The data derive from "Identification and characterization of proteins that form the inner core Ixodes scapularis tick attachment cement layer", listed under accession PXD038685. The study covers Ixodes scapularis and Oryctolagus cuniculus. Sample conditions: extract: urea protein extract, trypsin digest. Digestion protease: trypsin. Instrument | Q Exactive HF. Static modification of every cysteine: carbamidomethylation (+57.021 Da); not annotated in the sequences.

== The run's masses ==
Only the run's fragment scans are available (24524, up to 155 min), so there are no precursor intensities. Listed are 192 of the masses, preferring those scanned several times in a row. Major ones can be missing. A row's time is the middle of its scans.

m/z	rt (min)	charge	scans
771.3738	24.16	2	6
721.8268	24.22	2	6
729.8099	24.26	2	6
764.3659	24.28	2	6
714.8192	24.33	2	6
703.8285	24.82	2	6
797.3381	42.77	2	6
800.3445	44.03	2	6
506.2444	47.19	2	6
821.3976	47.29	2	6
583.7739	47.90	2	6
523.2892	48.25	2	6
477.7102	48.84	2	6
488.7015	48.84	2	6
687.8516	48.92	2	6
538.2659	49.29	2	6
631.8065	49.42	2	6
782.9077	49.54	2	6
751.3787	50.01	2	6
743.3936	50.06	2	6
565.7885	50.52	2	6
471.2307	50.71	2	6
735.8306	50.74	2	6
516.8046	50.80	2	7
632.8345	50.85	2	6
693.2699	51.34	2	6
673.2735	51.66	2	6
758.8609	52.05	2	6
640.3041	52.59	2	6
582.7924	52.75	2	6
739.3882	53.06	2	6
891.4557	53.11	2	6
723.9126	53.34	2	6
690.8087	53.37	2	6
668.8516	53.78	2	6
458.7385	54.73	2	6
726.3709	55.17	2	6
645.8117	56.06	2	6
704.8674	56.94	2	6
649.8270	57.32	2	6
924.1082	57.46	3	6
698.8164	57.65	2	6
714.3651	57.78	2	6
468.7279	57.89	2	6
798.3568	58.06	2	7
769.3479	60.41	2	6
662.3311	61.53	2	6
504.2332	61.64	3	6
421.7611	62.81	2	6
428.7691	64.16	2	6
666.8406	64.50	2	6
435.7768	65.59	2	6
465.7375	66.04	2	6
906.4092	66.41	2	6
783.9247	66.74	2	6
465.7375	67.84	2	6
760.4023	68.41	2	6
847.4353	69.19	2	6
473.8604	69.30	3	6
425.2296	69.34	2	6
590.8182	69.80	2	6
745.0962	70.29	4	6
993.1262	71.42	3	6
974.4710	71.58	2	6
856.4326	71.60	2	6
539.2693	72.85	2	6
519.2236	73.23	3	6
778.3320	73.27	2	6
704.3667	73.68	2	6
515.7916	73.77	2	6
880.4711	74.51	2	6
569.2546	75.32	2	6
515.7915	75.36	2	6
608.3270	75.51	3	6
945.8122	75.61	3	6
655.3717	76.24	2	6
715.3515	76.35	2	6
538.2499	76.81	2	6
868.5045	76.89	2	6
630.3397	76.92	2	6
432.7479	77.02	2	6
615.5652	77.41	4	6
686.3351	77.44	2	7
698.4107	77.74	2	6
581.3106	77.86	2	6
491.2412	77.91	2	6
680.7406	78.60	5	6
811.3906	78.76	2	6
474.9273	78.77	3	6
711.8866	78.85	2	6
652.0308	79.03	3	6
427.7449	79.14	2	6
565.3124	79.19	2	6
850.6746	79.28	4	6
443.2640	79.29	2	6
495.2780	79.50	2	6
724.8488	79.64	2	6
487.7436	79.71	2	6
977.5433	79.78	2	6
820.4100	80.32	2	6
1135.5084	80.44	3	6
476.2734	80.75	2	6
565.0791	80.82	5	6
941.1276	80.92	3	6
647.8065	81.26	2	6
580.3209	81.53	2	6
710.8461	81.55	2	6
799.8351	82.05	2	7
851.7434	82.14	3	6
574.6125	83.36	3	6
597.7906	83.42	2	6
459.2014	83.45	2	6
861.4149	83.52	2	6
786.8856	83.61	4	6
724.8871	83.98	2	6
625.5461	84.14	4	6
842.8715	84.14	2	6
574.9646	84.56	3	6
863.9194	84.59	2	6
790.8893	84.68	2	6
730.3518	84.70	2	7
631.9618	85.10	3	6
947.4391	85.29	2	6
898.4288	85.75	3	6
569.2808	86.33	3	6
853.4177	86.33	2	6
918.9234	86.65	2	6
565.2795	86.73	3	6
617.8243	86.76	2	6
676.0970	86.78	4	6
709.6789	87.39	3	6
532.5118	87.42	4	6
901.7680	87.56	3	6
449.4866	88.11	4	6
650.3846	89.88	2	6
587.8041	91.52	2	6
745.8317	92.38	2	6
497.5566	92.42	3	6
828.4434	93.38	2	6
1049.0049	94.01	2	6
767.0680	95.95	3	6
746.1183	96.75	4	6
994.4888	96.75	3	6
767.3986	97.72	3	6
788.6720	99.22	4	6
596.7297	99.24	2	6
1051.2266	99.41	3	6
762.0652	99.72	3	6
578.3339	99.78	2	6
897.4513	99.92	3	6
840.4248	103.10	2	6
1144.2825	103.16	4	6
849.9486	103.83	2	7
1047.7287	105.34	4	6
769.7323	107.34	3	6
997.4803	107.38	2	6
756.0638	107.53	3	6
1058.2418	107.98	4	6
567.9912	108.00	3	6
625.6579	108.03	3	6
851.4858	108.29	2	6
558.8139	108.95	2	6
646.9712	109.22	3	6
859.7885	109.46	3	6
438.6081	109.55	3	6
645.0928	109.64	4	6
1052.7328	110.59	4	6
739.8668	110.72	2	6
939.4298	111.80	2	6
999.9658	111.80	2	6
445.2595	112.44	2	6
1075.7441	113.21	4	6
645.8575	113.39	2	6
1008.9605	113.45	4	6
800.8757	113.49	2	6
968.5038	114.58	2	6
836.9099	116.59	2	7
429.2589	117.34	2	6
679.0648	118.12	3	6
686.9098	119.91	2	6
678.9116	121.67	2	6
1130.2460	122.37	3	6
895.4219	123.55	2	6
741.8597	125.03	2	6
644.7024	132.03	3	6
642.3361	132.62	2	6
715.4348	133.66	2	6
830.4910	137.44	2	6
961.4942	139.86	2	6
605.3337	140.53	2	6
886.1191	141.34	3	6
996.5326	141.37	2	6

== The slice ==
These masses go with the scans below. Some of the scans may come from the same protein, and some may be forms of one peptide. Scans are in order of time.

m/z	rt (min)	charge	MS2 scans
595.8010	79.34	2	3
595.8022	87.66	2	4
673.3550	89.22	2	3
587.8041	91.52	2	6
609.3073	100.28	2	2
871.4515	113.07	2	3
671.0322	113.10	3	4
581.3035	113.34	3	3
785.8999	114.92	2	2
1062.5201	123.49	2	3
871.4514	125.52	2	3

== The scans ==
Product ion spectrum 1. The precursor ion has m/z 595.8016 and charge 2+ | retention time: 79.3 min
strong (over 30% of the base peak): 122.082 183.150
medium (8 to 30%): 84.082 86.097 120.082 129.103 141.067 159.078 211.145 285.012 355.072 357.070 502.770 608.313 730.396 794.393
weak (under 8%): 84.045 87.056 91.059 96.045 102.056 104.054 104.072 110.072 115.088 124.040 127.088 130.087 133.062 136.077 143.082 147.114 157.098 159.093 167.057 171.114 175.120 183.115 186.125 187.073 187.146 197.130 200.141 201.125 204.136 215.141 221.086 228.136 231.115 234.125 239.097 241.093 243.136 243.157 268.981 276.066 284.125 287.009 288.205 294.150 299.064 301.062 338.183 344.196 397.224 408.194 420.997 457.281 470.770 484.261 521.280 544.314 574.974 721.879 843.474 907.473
Labelled peaks: E-H2O immonium at 84.045 | K-NH3 immonium at 84.082 | L/I immonium at 86.097 | N immonium at 87.056 | E immonium at 102.056 | M immonium at 104.054 | y1-H2O at 129.103 | y1-NH3 at 130.087 | y1 at 147.114 | a2 at 159.078 | W immonium at 159.093 | b2 at 187.073 | b3 at 284.125 | y2 at 294.150 | y3-CH4SO at 344.196 | internal-PLW at 397.224 | y3 at 408.194 | y4-CH4SO at 457.281 | y8-CH4SO^2+ at 470.770 | internal-PLWS at 484.261 | y8^2+ at 502.770 | y4 at 521.280 | y5-CH4SO at 544.314 | y5 at 608.313 | y6-CH4SO at 730.396 | y6 at 794.393 | y7-CH4SO at 843.474 | y7 at 907.473
Candidates:
1. GEPLWSINM(ox)K (prob. 99%)
From: Putative vitellogenin-1 (A0A4D5RGV6)

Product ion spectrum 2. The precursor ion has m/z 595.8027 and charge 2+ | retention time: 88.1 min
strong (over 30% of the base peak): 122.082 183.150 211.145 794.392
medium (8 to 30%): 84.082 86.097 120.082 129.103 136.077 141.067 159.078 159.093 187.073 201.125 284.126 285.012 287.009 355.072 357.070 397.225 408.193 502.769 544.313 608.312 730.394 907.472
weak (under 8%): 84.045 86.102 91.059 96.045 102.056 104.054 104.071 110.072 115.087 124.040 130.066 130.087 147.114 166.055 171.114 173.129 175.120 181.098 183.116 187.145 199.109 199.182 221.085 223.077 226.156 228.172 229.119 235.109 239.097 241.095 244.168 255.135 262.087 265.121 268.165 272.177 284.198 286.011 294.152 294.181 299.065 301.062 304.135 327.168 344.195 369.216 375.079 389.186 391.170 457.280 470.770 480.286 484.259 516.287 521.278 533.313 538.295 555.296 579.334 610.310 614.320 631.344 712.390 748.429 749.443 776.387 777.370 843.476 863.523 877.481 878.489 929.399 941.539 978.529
The same precursor as scan 1, but 9 min later. The peaks in common include scan 1's y1, y2, y3, y4, y5, y6, y7 and y8^2+.
Labelled peaks: E-H2O immonium at 84.045 | K-NH3 immonium at 84.082 | L/I immonium at 86.097 | E immonium at 102.056 | M immonium at 104.054 | y1-H2O at 129.103 | y1-NH3 at 130.087 | y1 at 147.114 | a2 at 159.078 | W immonium at 159.093 | b2 at 187.073 | b3 at 284.126 | y2 at 294.152 | y3-CH4SO at 344.195 | y6-NH3^2+ at 389.186 | y3-NH3 at 391.170 | internal-PLW at 397.225 | y3 at 408.193 | y4-CH4SO at 457.280 | y8-CH4SO^2+ at 470.770 | internal-PLWS at 484.259 | y8^2+ at 502.769 | y4 at 521.278 | y5-CH4SO at 544.313 | y5 at 608.312 | y6-CH4SO at 730.394 | y6-H2O at 776.387 | y6-NH3 at 777.370 | y6 at 794.392 | y7-CH4SO at 843.476 | y7 at 907.472
Candidates:
1. GEPLWSINM(ox)K (prob. 99%)
From: Putative vitellogenin-1 (A0A4D5RGV6)

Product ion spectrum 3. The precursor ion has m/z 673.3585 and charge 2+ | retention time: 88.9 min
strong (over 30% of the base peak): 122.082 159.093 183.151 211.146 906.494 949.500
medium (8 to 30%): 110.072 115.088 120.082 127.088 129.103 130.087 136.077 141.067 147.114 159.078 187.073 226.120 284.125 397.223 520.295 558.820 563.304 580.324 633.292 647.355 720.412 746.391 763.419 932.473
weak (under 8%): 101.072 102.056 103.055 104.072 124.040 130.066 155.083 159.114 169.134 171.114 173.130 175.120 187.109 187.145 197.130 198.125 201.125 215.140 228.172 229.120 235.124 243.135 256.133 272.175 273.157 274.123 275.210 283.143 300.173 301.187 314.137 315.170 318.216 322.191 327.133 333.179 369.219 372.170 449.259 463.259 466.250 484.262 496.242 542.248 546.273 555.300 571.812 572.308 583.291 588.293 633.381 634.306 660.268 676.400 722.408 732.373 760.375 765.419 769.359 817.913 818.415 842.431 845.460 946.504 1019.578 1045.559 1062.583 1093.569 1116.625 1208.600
Against scan 2, the neutral mass is about 155.11 Da heavier. Recurring here: scan 2's b2, b3 and y1. Shifted by that mass: that scan's y2 to 449.259 (y3 here), y3 to 563.304 (y4 here), y5 to 763.419 (y6 here), y6 to 949.500 (y7 here), y7 to 1062.583 (y8 here).
Labelled peaks: E immonium at 102.056 | y1-H2O at 129.103 | y1-NH3 at 130.087 | y1 at 147.114 | a2 at 159.078 | W immonium at 159.093 | b2 at 187.073 | a3 at 256.133 | b3 at 284.125 | y2-NH3 at 301.187 | internal-SIN at 315.170 | y2 at 318.216 | internal-PLW at 397.223 | y3 at 449.259 | y7-H2O^2+ at 466.250 | internal-PLWS at 484.262 | y4-NH3 at 546.273 | a5 at 555.300 | y4 at 563.304 | y9-NH3^2+ at 571.812 | y9-NH3^2+ M+1 at 572.308 | y9^2+ at 580.324 | b5 at 583.291 | y6-NH3 at 746.391 | y6 at 763.419 | y7-NH3 at 932.473 | y7 at 949.500 | y8-NH3 at 1045.559 | y8 at 1062.583
Candidates:
1. GEPLWSINMK(carb)K (prob. 90%)
From: Putative vitellogenin-1 (A0A4D5RGV6)

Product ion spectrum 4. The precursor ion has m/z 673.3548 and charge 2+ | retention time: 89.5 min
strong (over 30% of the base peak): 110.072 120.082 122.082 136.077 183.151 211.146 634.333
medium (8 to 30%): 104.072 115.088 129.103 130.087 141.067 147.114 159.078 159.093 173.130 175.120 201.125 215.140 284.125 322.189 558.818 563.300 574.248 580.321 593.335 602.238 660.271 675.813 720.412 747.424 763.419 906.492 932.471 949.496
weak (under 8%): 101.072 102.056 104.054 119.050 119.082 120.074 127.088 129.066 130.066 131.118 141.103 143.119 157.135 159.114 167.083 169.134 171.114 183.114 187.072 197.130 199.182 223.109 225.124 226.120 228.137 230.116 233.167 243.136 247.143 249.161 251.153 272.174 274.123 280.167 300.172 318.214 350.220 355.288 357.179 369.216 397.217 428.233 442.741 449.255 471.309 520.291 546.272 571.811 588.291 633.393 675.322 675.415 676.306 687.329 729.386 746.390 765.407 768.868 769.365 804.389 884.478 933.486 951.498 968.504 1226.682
The same precursor as scan 3. Recurring here: that scan's b3, y1, y2, y3, y4, y6, y7 and y9^2+.
Labelled peaks: E immonium at 102.056 | M immonium at 104.054 | y1-H2O at 129.103 | y1-NH3 at 130.087 | y1 at 147.114 | a2 at 159.078 | W immonium at 159.093 | b2 at 187.072 | b3 at 284.125 | y2 at 318.214 | y3 at 449.255 | y4-NH3 at 546.272 | y4 at 563.300 | y9-NH3^2+ at 571.811 | y9^2+ at 580.321 | y6-NH3 at 746.390 | y6 at 763.419 | y7-NH3 at 932.471 | y7 at 949.496
Candidates:
1. GEPLWSINMK(carb)K (prob. 90%)
From: Putative vitellogenin-1 (A0A4D5RGV6)

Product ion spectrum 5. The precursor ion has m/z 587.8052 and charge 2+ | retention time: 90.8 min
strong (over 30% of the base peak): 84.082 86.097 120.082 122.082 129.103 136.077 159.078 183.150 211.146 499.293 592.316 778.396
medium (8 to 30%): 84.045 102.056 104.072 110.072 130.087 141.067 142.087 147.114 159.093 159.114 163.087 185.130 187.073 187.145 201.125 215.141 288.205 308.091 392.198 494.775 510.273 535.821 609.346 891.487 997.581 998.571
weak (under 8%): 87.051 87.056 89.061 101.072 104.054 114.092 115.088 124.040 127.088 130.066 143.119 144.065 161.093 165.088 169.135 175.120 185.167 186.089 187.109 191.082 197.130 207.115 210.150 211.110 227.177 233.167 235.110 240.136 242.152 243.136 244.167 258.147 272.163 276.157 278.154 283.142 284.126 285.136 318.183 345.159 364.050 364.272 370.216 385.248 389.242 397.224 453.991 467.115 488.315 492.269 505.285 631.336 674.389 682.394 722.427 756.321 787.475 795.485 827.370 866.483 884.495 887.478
Relative to scan 1, the neutral mass is about 15.99 Da lighter. The peaks in common include scan 1's b2, b3 and y1. Moved by the same mass: that scan's y2 to 278.154, y3 to 392.198, y4 to 505.285, y5 to 592.316, y6 to 778.396.
Labelled peaks: E-H2O immonium at 84.045 | K-NH3 immonium at 84.082 | L/I immonium at 86.097 | N immonium at 87.056 | E immonium at 102.056 | M immonium at 104.054 | y1-H2O at 129.103 | y1-NH3 at 130.087 | y1 at 147.114 | a2 at 159.078 | W immonium at 159.093 | b2 at 187.073 | y2 at 278.154 | b3 at 284.126 | y3 at 392.198 | internal-PLW at 397.224 | y8^2+ at 494.775 | y4 at 505.285 | y5 at 592.316 | y6 at 778.396 | y7 at 891.487
Candidates:
1. GEPLWSINMK (prob. 99%)
From: Putative vitellogenin-1 (A0A4D5RGV6)

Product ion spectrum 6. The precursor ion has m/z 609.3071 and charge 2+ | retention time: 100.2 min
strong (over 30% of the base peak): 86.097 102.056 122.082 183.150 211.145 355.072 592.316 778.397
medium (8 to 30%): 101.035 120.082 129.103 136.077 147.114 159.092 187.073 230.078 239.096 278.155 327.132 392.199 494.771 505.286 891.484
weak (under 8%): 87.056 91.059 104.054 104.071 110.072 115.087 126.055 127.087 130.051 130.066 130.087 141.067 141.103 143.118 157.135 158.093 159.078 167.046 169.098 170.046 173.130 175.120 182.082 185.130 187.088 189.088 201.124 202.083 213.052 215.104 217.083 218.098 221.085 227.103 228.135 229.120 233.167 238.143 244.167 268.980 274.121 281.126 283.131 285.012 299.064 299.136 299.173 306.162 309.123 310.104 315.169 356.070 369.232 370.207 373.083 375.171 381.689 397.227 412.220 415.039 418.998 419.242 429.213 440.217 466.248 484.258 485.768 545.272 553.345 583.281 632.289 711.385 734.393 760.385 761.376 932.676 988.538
Against scan 5, this peptide measures about 43.00 Da heavier. Recurring here: scan 5's y1, y2, y3, y4, y5, y6, y7 and y8^2+. Shifted by that mass: that scan's b2 to 230.078, b3 to 327.132.
Labelled peaks: L/I immonium at 86.097 | N immonium at 87.056 | b1 at 101.035 | E immonium at 102.056 | M immonium at 104.054 | y1-H2O at 129.103 | y1-NH3 at 130.087 | y1 at 147.114 | W immonium at 159.092 | internal-SI-CO at 173.130 | internal-PL-CO at 183.150 | internal-SI at 201.124 | a2 at 202.083 | internal-PL at 211.145 | internal-EP at 227.103 | internal-IN at 228.135 | b2 at 230.078 | internal-WS at 274.121 | y2 at 278.155 | a3 at 299.136 | b3-H2O at 309.123 | internal-SIN at 315.169 | b3 at 327.132 | y3-NH3 at 375.171 | y3 at 392.199 | internal-PLW at 397.227 | a4 at 412.220 | b4 at 440.217 | internal-PLWS at 484.258 | y8-H2O^2+ at 485.768 | y8^2+ at 494.771 | y4 at 505.286 | y5 at 592.316 | internal-PLWSIN at 711.385 | y6-H2O at 760.385 | y6-NH3 at 761.376 | y6 at 778.397 | y7 at 891.484 | y8 at 988.538
Candidates:
1. (carb)-GEPLWSINMK (prob. 85%)
From: Putative vitellogenin-1 (A0A4D5RGV6)

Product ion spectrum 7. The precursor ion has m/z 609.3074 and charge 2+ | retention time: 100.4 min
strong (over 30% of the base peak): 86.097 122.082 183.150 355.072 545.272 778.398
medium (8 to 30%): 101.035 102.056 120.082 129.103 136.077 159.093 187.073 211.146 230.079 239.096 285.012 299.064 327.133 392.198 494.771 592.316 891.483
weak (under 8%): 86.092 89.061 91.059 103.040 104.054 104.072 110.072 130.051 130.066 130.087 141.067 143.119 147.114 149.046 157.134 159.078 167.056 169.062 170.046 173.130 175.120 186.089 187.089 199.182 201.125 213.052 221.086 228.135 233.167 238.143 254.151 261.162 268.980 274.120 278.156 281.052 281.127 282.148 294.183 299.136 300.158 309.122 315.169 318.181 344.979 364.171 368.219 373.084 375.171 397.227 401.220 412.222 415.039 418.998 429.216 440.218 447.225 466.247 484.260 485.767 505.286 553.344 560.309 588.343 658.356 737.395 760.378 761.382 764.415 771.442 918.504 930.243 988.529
The same precursor as scan 6 and at about the same time. The peaks in common include scan 6's y2, y3, y4, y5, y6, y7, y8 and y8^2+.
Labelled peaks: L/I immonium at 86.097 | b1 at 101.035 | E immonium at 102.056 | M immonium at 104.054 | y1-H2O at 129.103 | y1-NH3 at 130.087 | y1 at 147.114 | W immonium at 159.093 | b2 at 230.079 | y2 at 278.156 | a3 at 299.136 | b3-H2O at 309.122 | internal-SIN at 315.169 | b3 at 327.133 | y3-NH3 at 375.171 | y3 at 392.198 | internal-PLW at 397.227 | a4 at 412.222 | b4 at 440.218 | internal-PLWS at 484.260 | y8-H2O^2+ at 485.767 | y8^2+ at 494.771 | y4 at 505.286 | y5 at 592.316 | y6-H2O at 760.378 | y6 at 778.398 | y7 at 891.483 | y8 at 988.529
Candidates:
1. (carb)-GEPLWSINMK (prob. 85%)
From: Putative vitellogenin-1 (A0A4D5RGV6)

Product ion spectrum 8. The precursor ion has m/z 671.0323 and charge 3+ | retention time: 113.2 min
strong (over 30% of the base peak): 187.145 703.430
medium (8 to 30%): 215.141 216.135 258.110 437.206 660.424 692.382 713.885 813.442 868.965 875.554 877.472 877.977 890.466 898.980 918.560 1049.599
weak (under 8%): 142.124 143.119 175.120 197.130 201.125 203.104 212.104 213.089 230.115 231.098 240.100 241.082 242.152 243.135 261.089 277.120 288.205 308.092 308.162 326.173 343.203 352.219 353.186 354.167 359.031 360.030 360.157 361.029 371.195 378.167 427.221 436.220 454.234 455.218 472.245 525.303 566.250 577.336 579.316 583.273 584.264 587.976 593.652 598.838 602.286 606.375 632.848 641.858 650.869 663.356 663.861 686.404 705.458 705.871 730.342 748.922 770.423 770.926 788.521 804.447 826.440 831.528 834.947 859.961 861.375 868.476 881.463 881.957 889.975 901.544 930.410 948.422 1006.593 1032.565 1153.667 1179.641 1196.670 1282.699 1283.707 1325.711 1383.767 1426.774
Labelled peaks: y1 at 175.120 | a2 at 187.145 | b2-H2O at 197.130 | internal-TE-CO at 203.104 | internal-TE-H2O at 213.089 | b2 at 215.141 | internal-SK at 216.135 | internal-QE-CO at 230.115 | internal-TE at 231.098 | internal-QE-H2O at 240.100 | internal-IQ at 242.152 | internal-EL at 243.135 | internal-QE at 258.110 | internal-EF at 277.120 | y2 at 288.205 | b3-NH3 at 326.173 | b3 at 343.203 | y5^2+ at 352.219 | internal-IQE-H2O at 353.186 | internal-TEF-H2O at 360.157 | internal-IQE at 371.195 | internal-TEF at 378.167 | b4-H2O at 454.234 | b4-NH3 at 455.218 | b4 at 472.245 | y8^2+ at 525.303 | y9^2+ at 598.838 | y4 at 606.375 | y10^2+ at 663.356 | y10^2+ M+1 at 663.861 | y5-NH3 at 686.404 | y5 at 703.430 | y11^2+ at 713.885 | y12^2+ at 770.423 | y12^2+ M+1 at 770.926 | y13-NH3^2+ at 826.440 | y6 at 831.528 | y13^2+ at 834.947 | y14-H2O^2+ at 889.975 | y14-NH3^2+ at 890.466 | y14^2+ at 898.980 | y7 at 918.560 | y8-NH3 at 1032.565 | y8 at 1049.599 | y9-NH3 at 1179.641 | y9 at 1196.670 | y10 at 1325.711 | y11 at 1426.774
Candidates:
1. TIQELTEFMSKPFK(carb)IR (prob. 85%)
From: Putative vitellogenin-1 (A0A4D5RGV6)

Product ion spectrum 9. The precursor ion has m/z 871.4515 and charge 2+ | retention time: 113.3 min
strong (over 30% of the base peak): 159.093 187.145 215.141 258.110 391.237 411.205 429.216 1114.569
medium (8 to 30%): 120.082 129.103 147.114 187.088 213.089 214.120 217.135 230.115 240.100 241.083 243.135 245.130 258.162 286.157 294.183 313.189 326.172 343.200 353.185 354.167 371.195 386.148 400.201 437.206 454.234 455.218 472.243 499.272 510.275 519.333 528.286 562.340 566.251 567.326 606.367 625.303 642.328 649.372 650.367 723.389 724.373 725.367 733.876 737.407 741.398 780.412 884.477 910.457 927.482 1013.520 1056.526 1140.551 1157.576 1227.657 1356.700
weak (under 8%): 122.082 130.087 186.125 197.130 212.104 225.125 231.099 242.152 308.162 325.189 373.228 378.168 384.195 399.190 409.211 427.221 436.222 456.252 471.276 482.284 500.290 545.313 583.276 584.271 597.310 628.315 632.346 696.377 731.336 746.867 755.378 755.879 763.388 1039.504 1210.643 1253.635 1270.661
Against scan 8, this peptide measures about 269.19 Da lighter. The peaks in common include scan 8's b2, b3 and b4. Moved by the same mass: that scan's y6 to 562.340 (y4 here), y7 to 649.372 (y5 here), y8 to 780.412 (y6 here), y9 to 927.482 (y7 here), y10 to 1056.526 (y8 here).
Labelled peaks: F immonium at 120.082 | y1-H2O at 129.103 | y1-NH3 at 130.087 | y1 at 147.114 | a2 at 187.145 | b2-H2O at 197.130 | b2 at 215.141 | y2 at 294.183 | b3-H2O at 325.189 | b3-NH3 at 326.172 | b3 at 343.200 | internal-IQE-H2O at 353.185 | internal-IQE at 371.195 | y3-H2O at 373.228 | internal-TEF at 378.168 | y3 at 391.237 | b4-H2O at 454.234 | b4-NH3 at 455.218 | b4 at 472.243 | y4-NH3 at 545.313 | y4 at 562.340 | y5-NH3 at 632.346 | y5 at 649.372 | y12-H2O^2+ at 755.378 | y12-H2O^2+ M+1 at 755.879 | y6-NH3 at 763.388 | y6 at 780.412 | y7-NH3 at 910.457 | y7 at 927.482 | y8-NH3 at 1039.504 | y8 at 1056.526 | y9-NH3 at 1140.551 | y9 at 1157.576 | y10-NH3 at 1253.635 | y10 at 1270.661
Candidates:
1. TIQELTEFMSK(carb)PFK (prob. 90%)
From: Putative vitellogenin-1 (A0A4D5RGV6)

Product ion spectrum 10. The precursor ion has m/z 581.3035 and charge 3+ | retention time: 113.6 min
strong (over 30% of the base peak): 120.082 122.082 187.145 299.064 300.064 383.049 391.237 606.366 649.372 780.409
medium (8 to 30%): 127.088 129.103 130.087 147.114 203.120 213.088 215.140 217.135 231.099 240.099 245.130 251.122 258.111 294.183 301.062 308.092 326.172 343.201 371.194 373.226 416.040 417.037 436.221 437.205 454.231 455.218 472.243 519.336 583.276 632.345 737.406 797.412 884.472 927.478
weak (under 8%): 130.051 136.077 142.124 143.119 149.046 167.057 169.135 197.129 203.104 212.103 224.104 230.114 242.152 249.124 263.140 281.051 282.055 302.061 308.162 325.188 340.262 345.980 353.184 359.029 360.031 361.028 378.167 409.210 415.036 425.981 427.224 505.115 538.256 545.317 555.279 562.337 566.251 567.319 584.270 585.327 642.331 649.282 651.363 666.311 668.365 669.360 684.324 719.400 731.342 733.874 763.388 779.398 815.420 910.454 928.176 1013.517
Same neutral mass as scan 9, at another charge and at about the same time. Recurring here: that scan's b4, y1, y2, y3, y4, y5, y6 and y7.
Labelled peaks: F immonium at 120.082 | y1-H2O at 129.103 | y1-NH3 at 130.087 | y1 at 147.114 | a2 at 187.145 | b2-H2O at 197.129 | internal-TE-CO at 203.104 | internal-TE-H2O at 213.088 | b2 at 215.140 | internal-PF-CO at 217.135 | internal-QE-CO at 230.114 | internal-TE at 231.099 | internal-QE-H2O at 240.099 | internal-IQ at 242.152 | internal-PF at 245.130 | internal-QE at 258.111 | y2 at 294.183 | y5^2+ at 325.188 | b3-NH3 at 326.172 | b3 at 343.201 | internal-IQE-H2O at 353.184 | internal-IQE at 371.194 | y3-H2O at 373.226 | internal-TEF at 378.167 | y3 at 391.237 | b4-H2O at 454.231 | b4-NH3 at 455.218 | b4 at 472.243 | y4-NH3 at 545.317 | y4 at 562.337 | b5-H2O at 567.319 | b5 at 585.327 | y5-NH3 at 632.345 | y5 at 649.372 | b6-H2O at 668.365 | y6-NH3 at 763.388 | y6 at 780.409 | b7-H2O at 797.412 | b7 at 815.420 | y7-NH3 at 910.454 | y7 at 927.478
Candidates:
1. TIQELTEFMSK(carb)PFK (prob. 90%)
From: Putative vitellogenin-1 (A0A4D5RGV6)

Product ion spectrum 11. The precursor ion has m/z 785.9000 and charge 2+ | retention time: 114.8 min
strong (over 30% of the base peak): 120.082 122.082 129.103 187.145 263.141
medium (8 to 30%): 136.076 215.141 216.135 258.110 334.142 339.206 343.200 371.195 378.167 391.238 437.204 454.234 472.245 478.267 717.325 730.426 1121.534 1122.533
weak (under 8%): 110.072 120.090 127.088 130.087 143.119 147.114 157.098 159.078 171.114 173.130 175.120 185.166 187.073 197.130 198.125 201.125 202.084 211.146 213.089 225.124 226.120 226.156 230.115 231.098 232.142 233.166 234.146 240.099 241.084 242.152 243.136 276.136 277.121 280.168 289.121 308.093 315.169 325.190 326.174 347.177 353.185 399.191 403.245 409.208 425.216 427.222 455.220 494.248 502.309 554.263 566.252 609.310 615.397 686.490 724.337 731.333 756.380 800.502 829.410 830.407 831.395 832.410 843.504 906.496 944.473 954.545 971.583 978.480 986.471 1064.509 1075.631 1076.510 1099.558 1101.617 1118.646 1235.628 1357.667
Compared with scan 9, this peptide measures about 171.10 Da lighter. The peaks in common include scan 9's b2, b3 and b4. Shifted by that mass: scan 9's y4 to 391.238 (y3 here), y5 to 478.267 (y4 here), y6 to 609.310 (y5 here), y7 to 756.380 (y6 here), y9 to 986.471 (y8 here).
Labelled peaks: F immonium at 120.082 | a2 at 187.145 | b2-H2O at 197.130 | internal-SK-H2O at 198.125 | internal-TE-H2O at 213.089 | b2 at 215.141 | internal-SK at 216.135 | internal-EL-H2O at 225.124 | internal-KP at 226.156 | internal-QE-CO at 230.115 | internal-TE at 231.098 | internal-QE-H2O at 240.099 | internal-IQ at 242.152 | internal-EL at 243.136 | internal-QE at 258.110 | y2 at 263.141 | internal-EF at 277.121 | b3-H2O at 325.190 | b3-NH3 at 326.174 | b3 at 343.200 | internal-MSK at 347.177 | internal-IQE-H2O at 353.185 | internal-IQE at 371.195 | internal-TEF at 378.167 | y3 at 391.238 | b4-H2O at 454.234 | b4-NH3 at 455.220 | b4 at 472.245 | y4 at 478.267 | internal-FMSK at 494.248 | y5 at 609.310 | y6 at 756.380 | b8-H2O at 944.473 | y8 at 986.471 | b9-NH3 at 1076.510 | y9 at 1099.558
Candidates:
1. TIQELTEFMSKPF (prob. 99%)
From: Putative vitellogenin-1 (A0A4D5RGV6)

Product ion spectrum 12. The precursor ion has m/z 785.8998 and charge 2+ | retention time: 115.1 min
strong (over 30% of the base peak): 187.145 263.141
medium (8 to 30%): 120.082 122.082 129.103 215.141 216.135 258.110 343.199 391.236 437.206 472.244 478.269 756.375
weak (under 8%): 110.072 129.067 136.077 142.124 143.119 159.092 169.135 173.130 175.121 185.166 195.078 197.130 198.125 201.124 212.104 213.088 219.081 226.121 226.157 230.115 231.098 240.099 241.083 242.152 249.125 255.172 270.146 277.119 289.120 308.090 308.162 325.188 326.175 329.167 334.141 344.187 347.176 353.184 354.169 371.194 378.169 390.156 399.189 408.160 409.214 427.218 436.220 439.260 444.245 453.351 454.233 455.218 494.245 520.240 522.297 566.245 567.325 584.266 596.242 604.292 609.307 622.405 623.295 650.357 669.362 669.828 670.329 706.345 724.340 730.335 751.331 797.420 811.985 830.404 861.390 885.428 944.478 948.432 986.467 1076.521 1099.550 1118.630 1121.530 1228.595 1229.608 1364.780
Same precursor as scan 11 and at about the same time. Shared peaks include that scan's b4, y2, y3, y4, y5, y6, y8 and y9.
Labelled peaks: F immonium at 120.082 | a2 at 187.145 | b2-H2O at 197.130 | internal-SK-H2O at 198.125 | internal-TE-H2O at 213.088 | b2 at 215.141 | internal-SK at 216.135 | internal-MS at 219.081 | internal-KP at 226.157 | internal-QE-CO at 230.115 | internal-TE at 231.098 | internal-QE-H2O at 240.099 | internal-IQ at 242.152 | internal-EF-CO at 249.125 | internal-QE at 258.110 | y2 at 263.141 | internal-EF at 277.119 | b3-H2O at 325.188 | b3-NH3 at 326.175 | internal-MSK-H2O at 329.167 | b3 at 343.199 | internal-MSK at 347.176 | internal-IQE-H2O at 353.184 | internal-IQE at 371.194 | internal-TEF at 378.169 | y3 at 391.236 | internal-EFM at 408.160 | a4 at 444.245 | b4-H2O at 454.233 | b4-NH3 at 455.218 | b4 at 472.244 | y4 at 478.269 | internal-FMSK at 494.245 | b5-H2O at 567.325 | y5 at 609.307 | y11-H2O^2+ at 669.828 | y11-NH3^2+ at 670.329 | y6 at 756.375 | b7-H2O at 797.420 | y7 at 885.428 | b8-H2O at 944.478 | y8 at 986.467 | y9 at 1099.550 | y10 at 1228.595 | y10 M+1 at 1229.608
Candidates:
1. TIQELTEFMSKPF (prob. 99%)
From: Putative vitellogenin-1 (A0A4D5RGV6)

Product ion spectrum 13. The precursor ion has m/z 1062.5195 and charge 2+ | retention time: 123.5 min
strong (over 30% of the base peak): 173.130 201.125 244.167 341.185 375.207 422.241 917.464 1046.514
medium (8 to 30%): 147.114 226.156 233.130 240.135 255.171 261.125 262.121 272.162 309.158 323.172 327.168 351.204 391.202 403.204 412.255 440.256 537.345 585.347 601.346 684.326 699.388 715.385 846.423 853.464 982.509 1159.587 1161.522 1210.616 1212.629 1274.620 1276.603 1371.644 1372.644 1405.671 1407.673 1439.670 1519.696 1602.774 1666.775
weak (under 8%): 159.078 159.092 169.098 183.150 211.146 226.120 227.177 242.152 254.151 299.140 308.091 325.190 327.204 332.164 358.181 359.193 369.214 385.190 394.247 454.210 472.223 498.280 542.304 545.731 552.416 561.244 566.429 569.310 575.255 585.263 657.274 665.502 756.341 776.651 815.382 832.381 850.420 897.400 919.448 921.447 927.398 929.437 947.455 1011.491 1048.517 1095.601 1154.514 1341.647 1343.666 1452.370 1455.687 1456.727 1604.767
Labelled peaks: y1 at 147.114 | internal-AS at 159.078 | a2 at 173.130 | internal-PI-CO at 183.150 | b2 at 201.125 | internal-PI at 211.146 | y2-H2O at 226.156 | y2 at 244.167 | b3-H2O at 254.151 | internal-FN at 262.121 | b3 at 272.162 | internal-NPI at 325.190 | b4-H2O at 341.185 | y3-NH3 at 358.181 | b4 at 359.193 | y3 at 375.207 | b5-H2O at 440.256 | internal-M(ox)NPI at 472.223 | y5 at 585.347 | y6 at 699.388 | y7 at 846.423 | b8 at 850.420 | y8-CH4SO at 853.464 | y8 at 917.464 | y9-CH4SO at 982.509 | y9 at 1046.514 | y10 at 1159.587 | y11-CH4SO at 1210.616 | y11 at 1274.620 | y12 at 1405.671 | y13 at 1519.696 | y14-CH4SO at 1602.774 | y14 at 1666.775
Candidates:
1. SIASVFNMDLEAM(ox)NPIMPK (prob. 90%)
2. SIASVFNMDLEAMNPIM(ox)PK (prob. 5%)
Localization is not certain.
From: Putative vitellogenin-1 (A0A4D5RGV6)

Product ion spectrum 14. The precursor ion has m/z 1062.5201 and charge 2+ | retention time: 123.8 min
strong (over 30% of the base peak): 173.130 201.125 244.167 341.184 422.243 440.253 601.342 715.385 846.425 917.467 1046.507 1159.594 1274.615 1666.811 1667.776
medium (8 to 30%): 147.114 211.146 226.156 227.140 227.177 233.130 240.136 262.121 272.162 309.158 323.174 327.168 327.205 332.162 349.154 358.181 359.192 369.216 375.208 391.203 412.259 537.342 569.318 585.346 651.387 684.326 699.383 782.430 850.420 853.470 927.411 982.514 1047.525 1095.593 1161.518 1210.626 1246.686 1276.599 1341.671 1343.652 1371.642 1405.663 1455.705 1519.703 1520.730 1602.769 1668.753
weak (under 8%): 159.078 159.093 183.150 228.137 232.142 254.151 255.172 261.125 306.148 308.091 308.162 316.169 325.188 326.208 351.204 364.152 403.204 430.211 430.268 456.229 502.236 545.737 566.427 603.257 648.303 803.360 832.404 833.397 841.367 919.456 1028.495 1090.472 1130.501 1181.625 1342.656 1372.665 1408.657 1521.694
Same precursor as scan 13 and at about the same time. A modification may sit on another residue here, which would move the fragments between the two sites. Shared peaks include scan 13's y2, y7, y8, y9, y10, y11, y12 and y13.
Labelled peaks: y1 at 147.114 | internal-AS at 159.078 | a2 at 173.130 | internal-PI-CO at 183.150 | b2 at 201.125 | internal-PI at 211.146 | y2-H2O at 226.156 | y2-NH3 at 227.140 | y2 at 244.167 | b3-H2O at 254.151 | internal-FN at 262.121 | b3 at 272.162 | internal-NPI at 325.188 | y3-CH4SO at 327.205 | b4-H2O at 341.184 | internal-PIM(ox) at 358.181 | b4 at 359.192 | y3 at 391.203 | b5-H2O at 440.253 | internal-MNPI at 456.229 | y5-CH4SO at 537.342 | y5 at 601.342 | y6-CH4SO at 651.387 | y6 at 715.385 | y7-CH4SO at 782.430 | b8-H2O at 832.404 | b8-NH3 at 833.397 | y7 at 846.425 | b8 at 850.420 | y8-CH4SO at 853.470 | y8 at 917.467 | y9-CH4SO at 982.514 | y9-H2O at 1028.495 | y9 at 1046.507 | y10-CH4SO at 1095.593 | y10 at 1159.594 | y11-CH4SO at 1210.626 | y11 at 1274.615 | y12-CH4SO at 1341.671 | y12 at 1405.663 | y13-CH4SO at 1455.705 | y13 at 1519.703 | y14-CH4SO at 1602.769
Candidates:
1. SIASVFNMDLEAMNPIM(ox)PK (prob. 70%)
2. SIASVFNMDLEAM(ox)NPIMPK (prob. 25%)
Localization is not certain.
From: Putative vitellogenin-1 (A0A4D5RGV6)

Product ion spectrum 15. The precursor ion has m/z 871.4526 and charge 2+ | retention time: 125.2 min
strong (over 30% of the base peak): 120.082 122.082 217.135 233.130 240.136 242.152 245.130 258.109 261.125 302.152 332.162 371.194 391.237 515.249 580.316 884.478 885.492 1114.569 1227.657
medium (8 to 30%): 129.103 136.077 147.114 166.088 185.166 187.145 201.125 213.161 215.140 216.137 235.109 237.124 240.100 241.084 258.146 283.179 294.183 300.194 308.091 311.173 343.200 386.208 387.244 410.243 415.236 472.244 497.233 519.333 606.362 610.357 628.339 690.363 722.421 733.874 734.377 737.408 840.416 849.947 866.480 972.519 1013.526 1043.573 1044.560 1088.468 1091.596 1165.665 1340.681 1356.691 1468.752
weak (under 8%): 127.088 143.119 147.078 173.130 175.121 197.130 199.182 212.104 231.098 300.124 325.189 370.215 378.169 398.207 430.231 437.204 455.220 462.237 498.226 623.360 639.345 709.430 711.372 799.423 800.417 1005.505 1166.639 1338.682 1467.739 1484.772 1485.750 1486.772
The same neutral mass as scan 10, at another charge, but 12 min later. A modification may sit on another residue here, which would move the fragments between the two sites. Recurring here: that scan's y1, y2 and y3.
Labelled peaks: F immonium at 120.082 | y1-H2O at 129.103 | y1 at 147.114 | b2-H2O at 240.136 | b2 at 258.146 | y2 at 294.183 | internal-IQE at 371.194 | internal-TEF at 378.169 | b3 at 386.208 | y3 at 391.237 | internal-QELT at 472.244 | b4-H2O at 497.233 | b4-NH3 at 498.226 | b4 at 515.249 | y4 at 519.333 | y5 at 606.362 | b5 at 628.339 | b6-H2O at 711.372 | y12-H2O^2+ at 733.874 | y12-NH3^2+ at 734.377 | y6 at 737.408 | y13^2+ at 799.423 | b7-H2O at 840.416 | y7-H2O at 866.480 | y7 at 884.478 | b8 at 1005.505 | y8 at 1013.526 | y9 at 1114.569 | y10 at 1227.657 | y11-H2O at 1338.682 | y11 at 1356.691 | y12-NH3 at 1467.739 | y12 at 1484.772
Candidates:
1. (carb)-TIQELTEFMSKPFK (prob. 85%)
From: Putative vitellogenin-1 (A0A4D5RGV6)

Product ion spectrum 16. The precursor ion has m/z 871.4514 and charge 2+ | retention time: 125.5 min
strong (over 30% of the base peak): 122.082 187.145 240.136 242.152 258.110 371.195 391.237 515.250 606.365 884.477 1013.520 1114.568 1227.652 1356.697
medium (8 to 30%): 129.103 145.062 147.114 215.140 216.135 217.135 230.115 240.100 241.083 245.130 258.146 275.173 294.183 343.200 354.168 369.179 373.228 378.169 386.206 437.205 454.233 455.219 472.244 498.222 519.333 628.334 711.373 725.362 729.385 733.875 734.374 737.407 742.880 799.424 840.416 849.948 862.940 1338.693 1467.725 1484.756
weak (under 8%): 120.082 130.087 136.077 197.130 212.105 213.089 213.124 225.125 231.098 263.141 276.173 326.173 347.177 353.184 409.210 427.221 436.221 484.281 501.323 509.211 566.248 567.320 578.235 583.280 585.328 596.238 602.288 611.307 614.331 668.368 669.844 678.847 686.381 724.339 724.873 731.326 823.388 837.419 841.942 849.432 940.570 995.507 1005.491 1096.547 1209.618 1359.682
Same precursor as scan 9, but 12 min later. A modification may sit on another residue here, which would move the fragments between the two sites. The peaks in common include that scan's y1, y2 and y3.
Labelled peaks: F immonium at 120.082 | y1-H2O at 129.103 | y1-NH3 at 130.087 | b1 at 145.062 | y1 at 147.114 | internal-LT-CO at 187.145 | internal-LT-H2O at 197.130 | internal-TE-H2O at 213.089 | internal-LT at 215.140 | internal-SK at 216.135 | internal-PF-CO at 217.135 | internal-QE-CO at 230.115 | internal-TE at 231.098 | internal-QE-H2O at 240.100 | b2-H2O at 240.136 | internal-IQ at 242.152 | internal-PF at 245.130 | internal-QE at 258.110 | b2 at 258.146 | y2-H2O at 276.173 | y2 at 294.183 | internal-MSK at 347.177 | internal-IQE-H2O at 353.184 | b3-NH3 at 369.179 | internal-IQE at 371.195 | y3-H2O at 373.228 | internal-TEF at 378.169 | b3 at 386.206 | y3 at 391.237 | internal-QELT at 472.244 | internal-IQEL at 484.281 | b4-NH3 at 498.222 | y4-H2O at 501.323 | internal-TEFM at 509.211 | b4 at 515.250 | y4 at 519.333 | y5 at 606.365 | b5-NH3 at 611.307 | y10^2+ at 614.331 | b5 at 628.334 | y11-H2O^2+ at 669.844 | y11^2+ at 678.847 | b6-H2O at 711.373 | b6 at 729.385 | y12-H2O^2+ at 733.875 | y12-NH3^2+ at 734.374 | y6 at 737.407 | y12^2+ at 742.880 | y13^2+ at 799.424 | b7-H2O at 840.416 | precursor-NH3^2+ at 862.940 | y7 at 884.477 | y8-H2O at 995.507 | b8 at 1005.491 | y8 at 1013.520 | y9-H2O at 1096.547 | y9 at 1114.568 | y10 at 1227.652 | y11-H2O at 1338.693 | y11 at 1356.697 | y12-NH3 at 1467.725 | y12 at 1484.756
Candidates:
1. (carb)-TIQELTEFMSKPFK (prob. 90%)
From: Putative vitellogenin-1 (A0A4D5RGV6)

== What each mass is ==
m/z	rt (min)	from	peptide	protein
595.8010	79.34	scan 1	GEPLWSINM(ox)K	Putative vitellogenin-1 (A0A4D5RGV6)
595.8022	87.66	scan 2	GEPLWSINM(ox)K	Putative vitellogenin-1 (A0A4D5RGV6)
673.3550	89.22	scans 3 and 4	GEPLWSINMK(carb)K	Putative vitellogenin-1 (A0A4D5RGV6)
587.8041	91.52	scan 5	GEPLWSINMK	Putative vitellogenin-1 (A0A4D5RGV6)
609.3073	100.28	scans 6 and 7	(carb)-GEPLWSINMK	Putative vitellogenin-1 (A0A4D5RGV6)
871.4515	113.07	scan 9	TIQELTEFMSK(carb)PFK	Putative vitellogenin-1 (A0A4D5RGV6)
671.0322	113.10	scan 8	TIQELTEFMSKPFK(carb)IR	Putative vitellogenin-1 (A0A4D5RGV6)
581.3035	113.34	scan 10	TIQELTEFMSK(carb)PFK	Putative vitellogenin-1 (A0A4D5RGV6)
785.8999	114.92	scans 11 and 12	TIQELTEFMSKPF	Putative vitellogenin-1 (A0A4D5RGV6)
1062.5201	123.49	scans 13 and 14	SIASVFNMDLEAM(ox)NPIMPK (site uncertain)	Putative vitellogenin-1 (A0A4D5RGV6)
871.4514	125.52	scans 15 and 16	(carb)-TIQELTEFMSKPFK	Putative vitellogenin-1 (A0A4D5RGV6)

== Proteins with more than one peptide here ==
- Scans 1, 2, 3, 4, 5, 6, 7, 8, 9, 10, 11, 12, 13, 14, 15 and 16: 6 peptides of Putative vitellogenin-1 (A0A4D5RGV6). These scans cover residues 94-109 and 123-152 of its 1693 residues.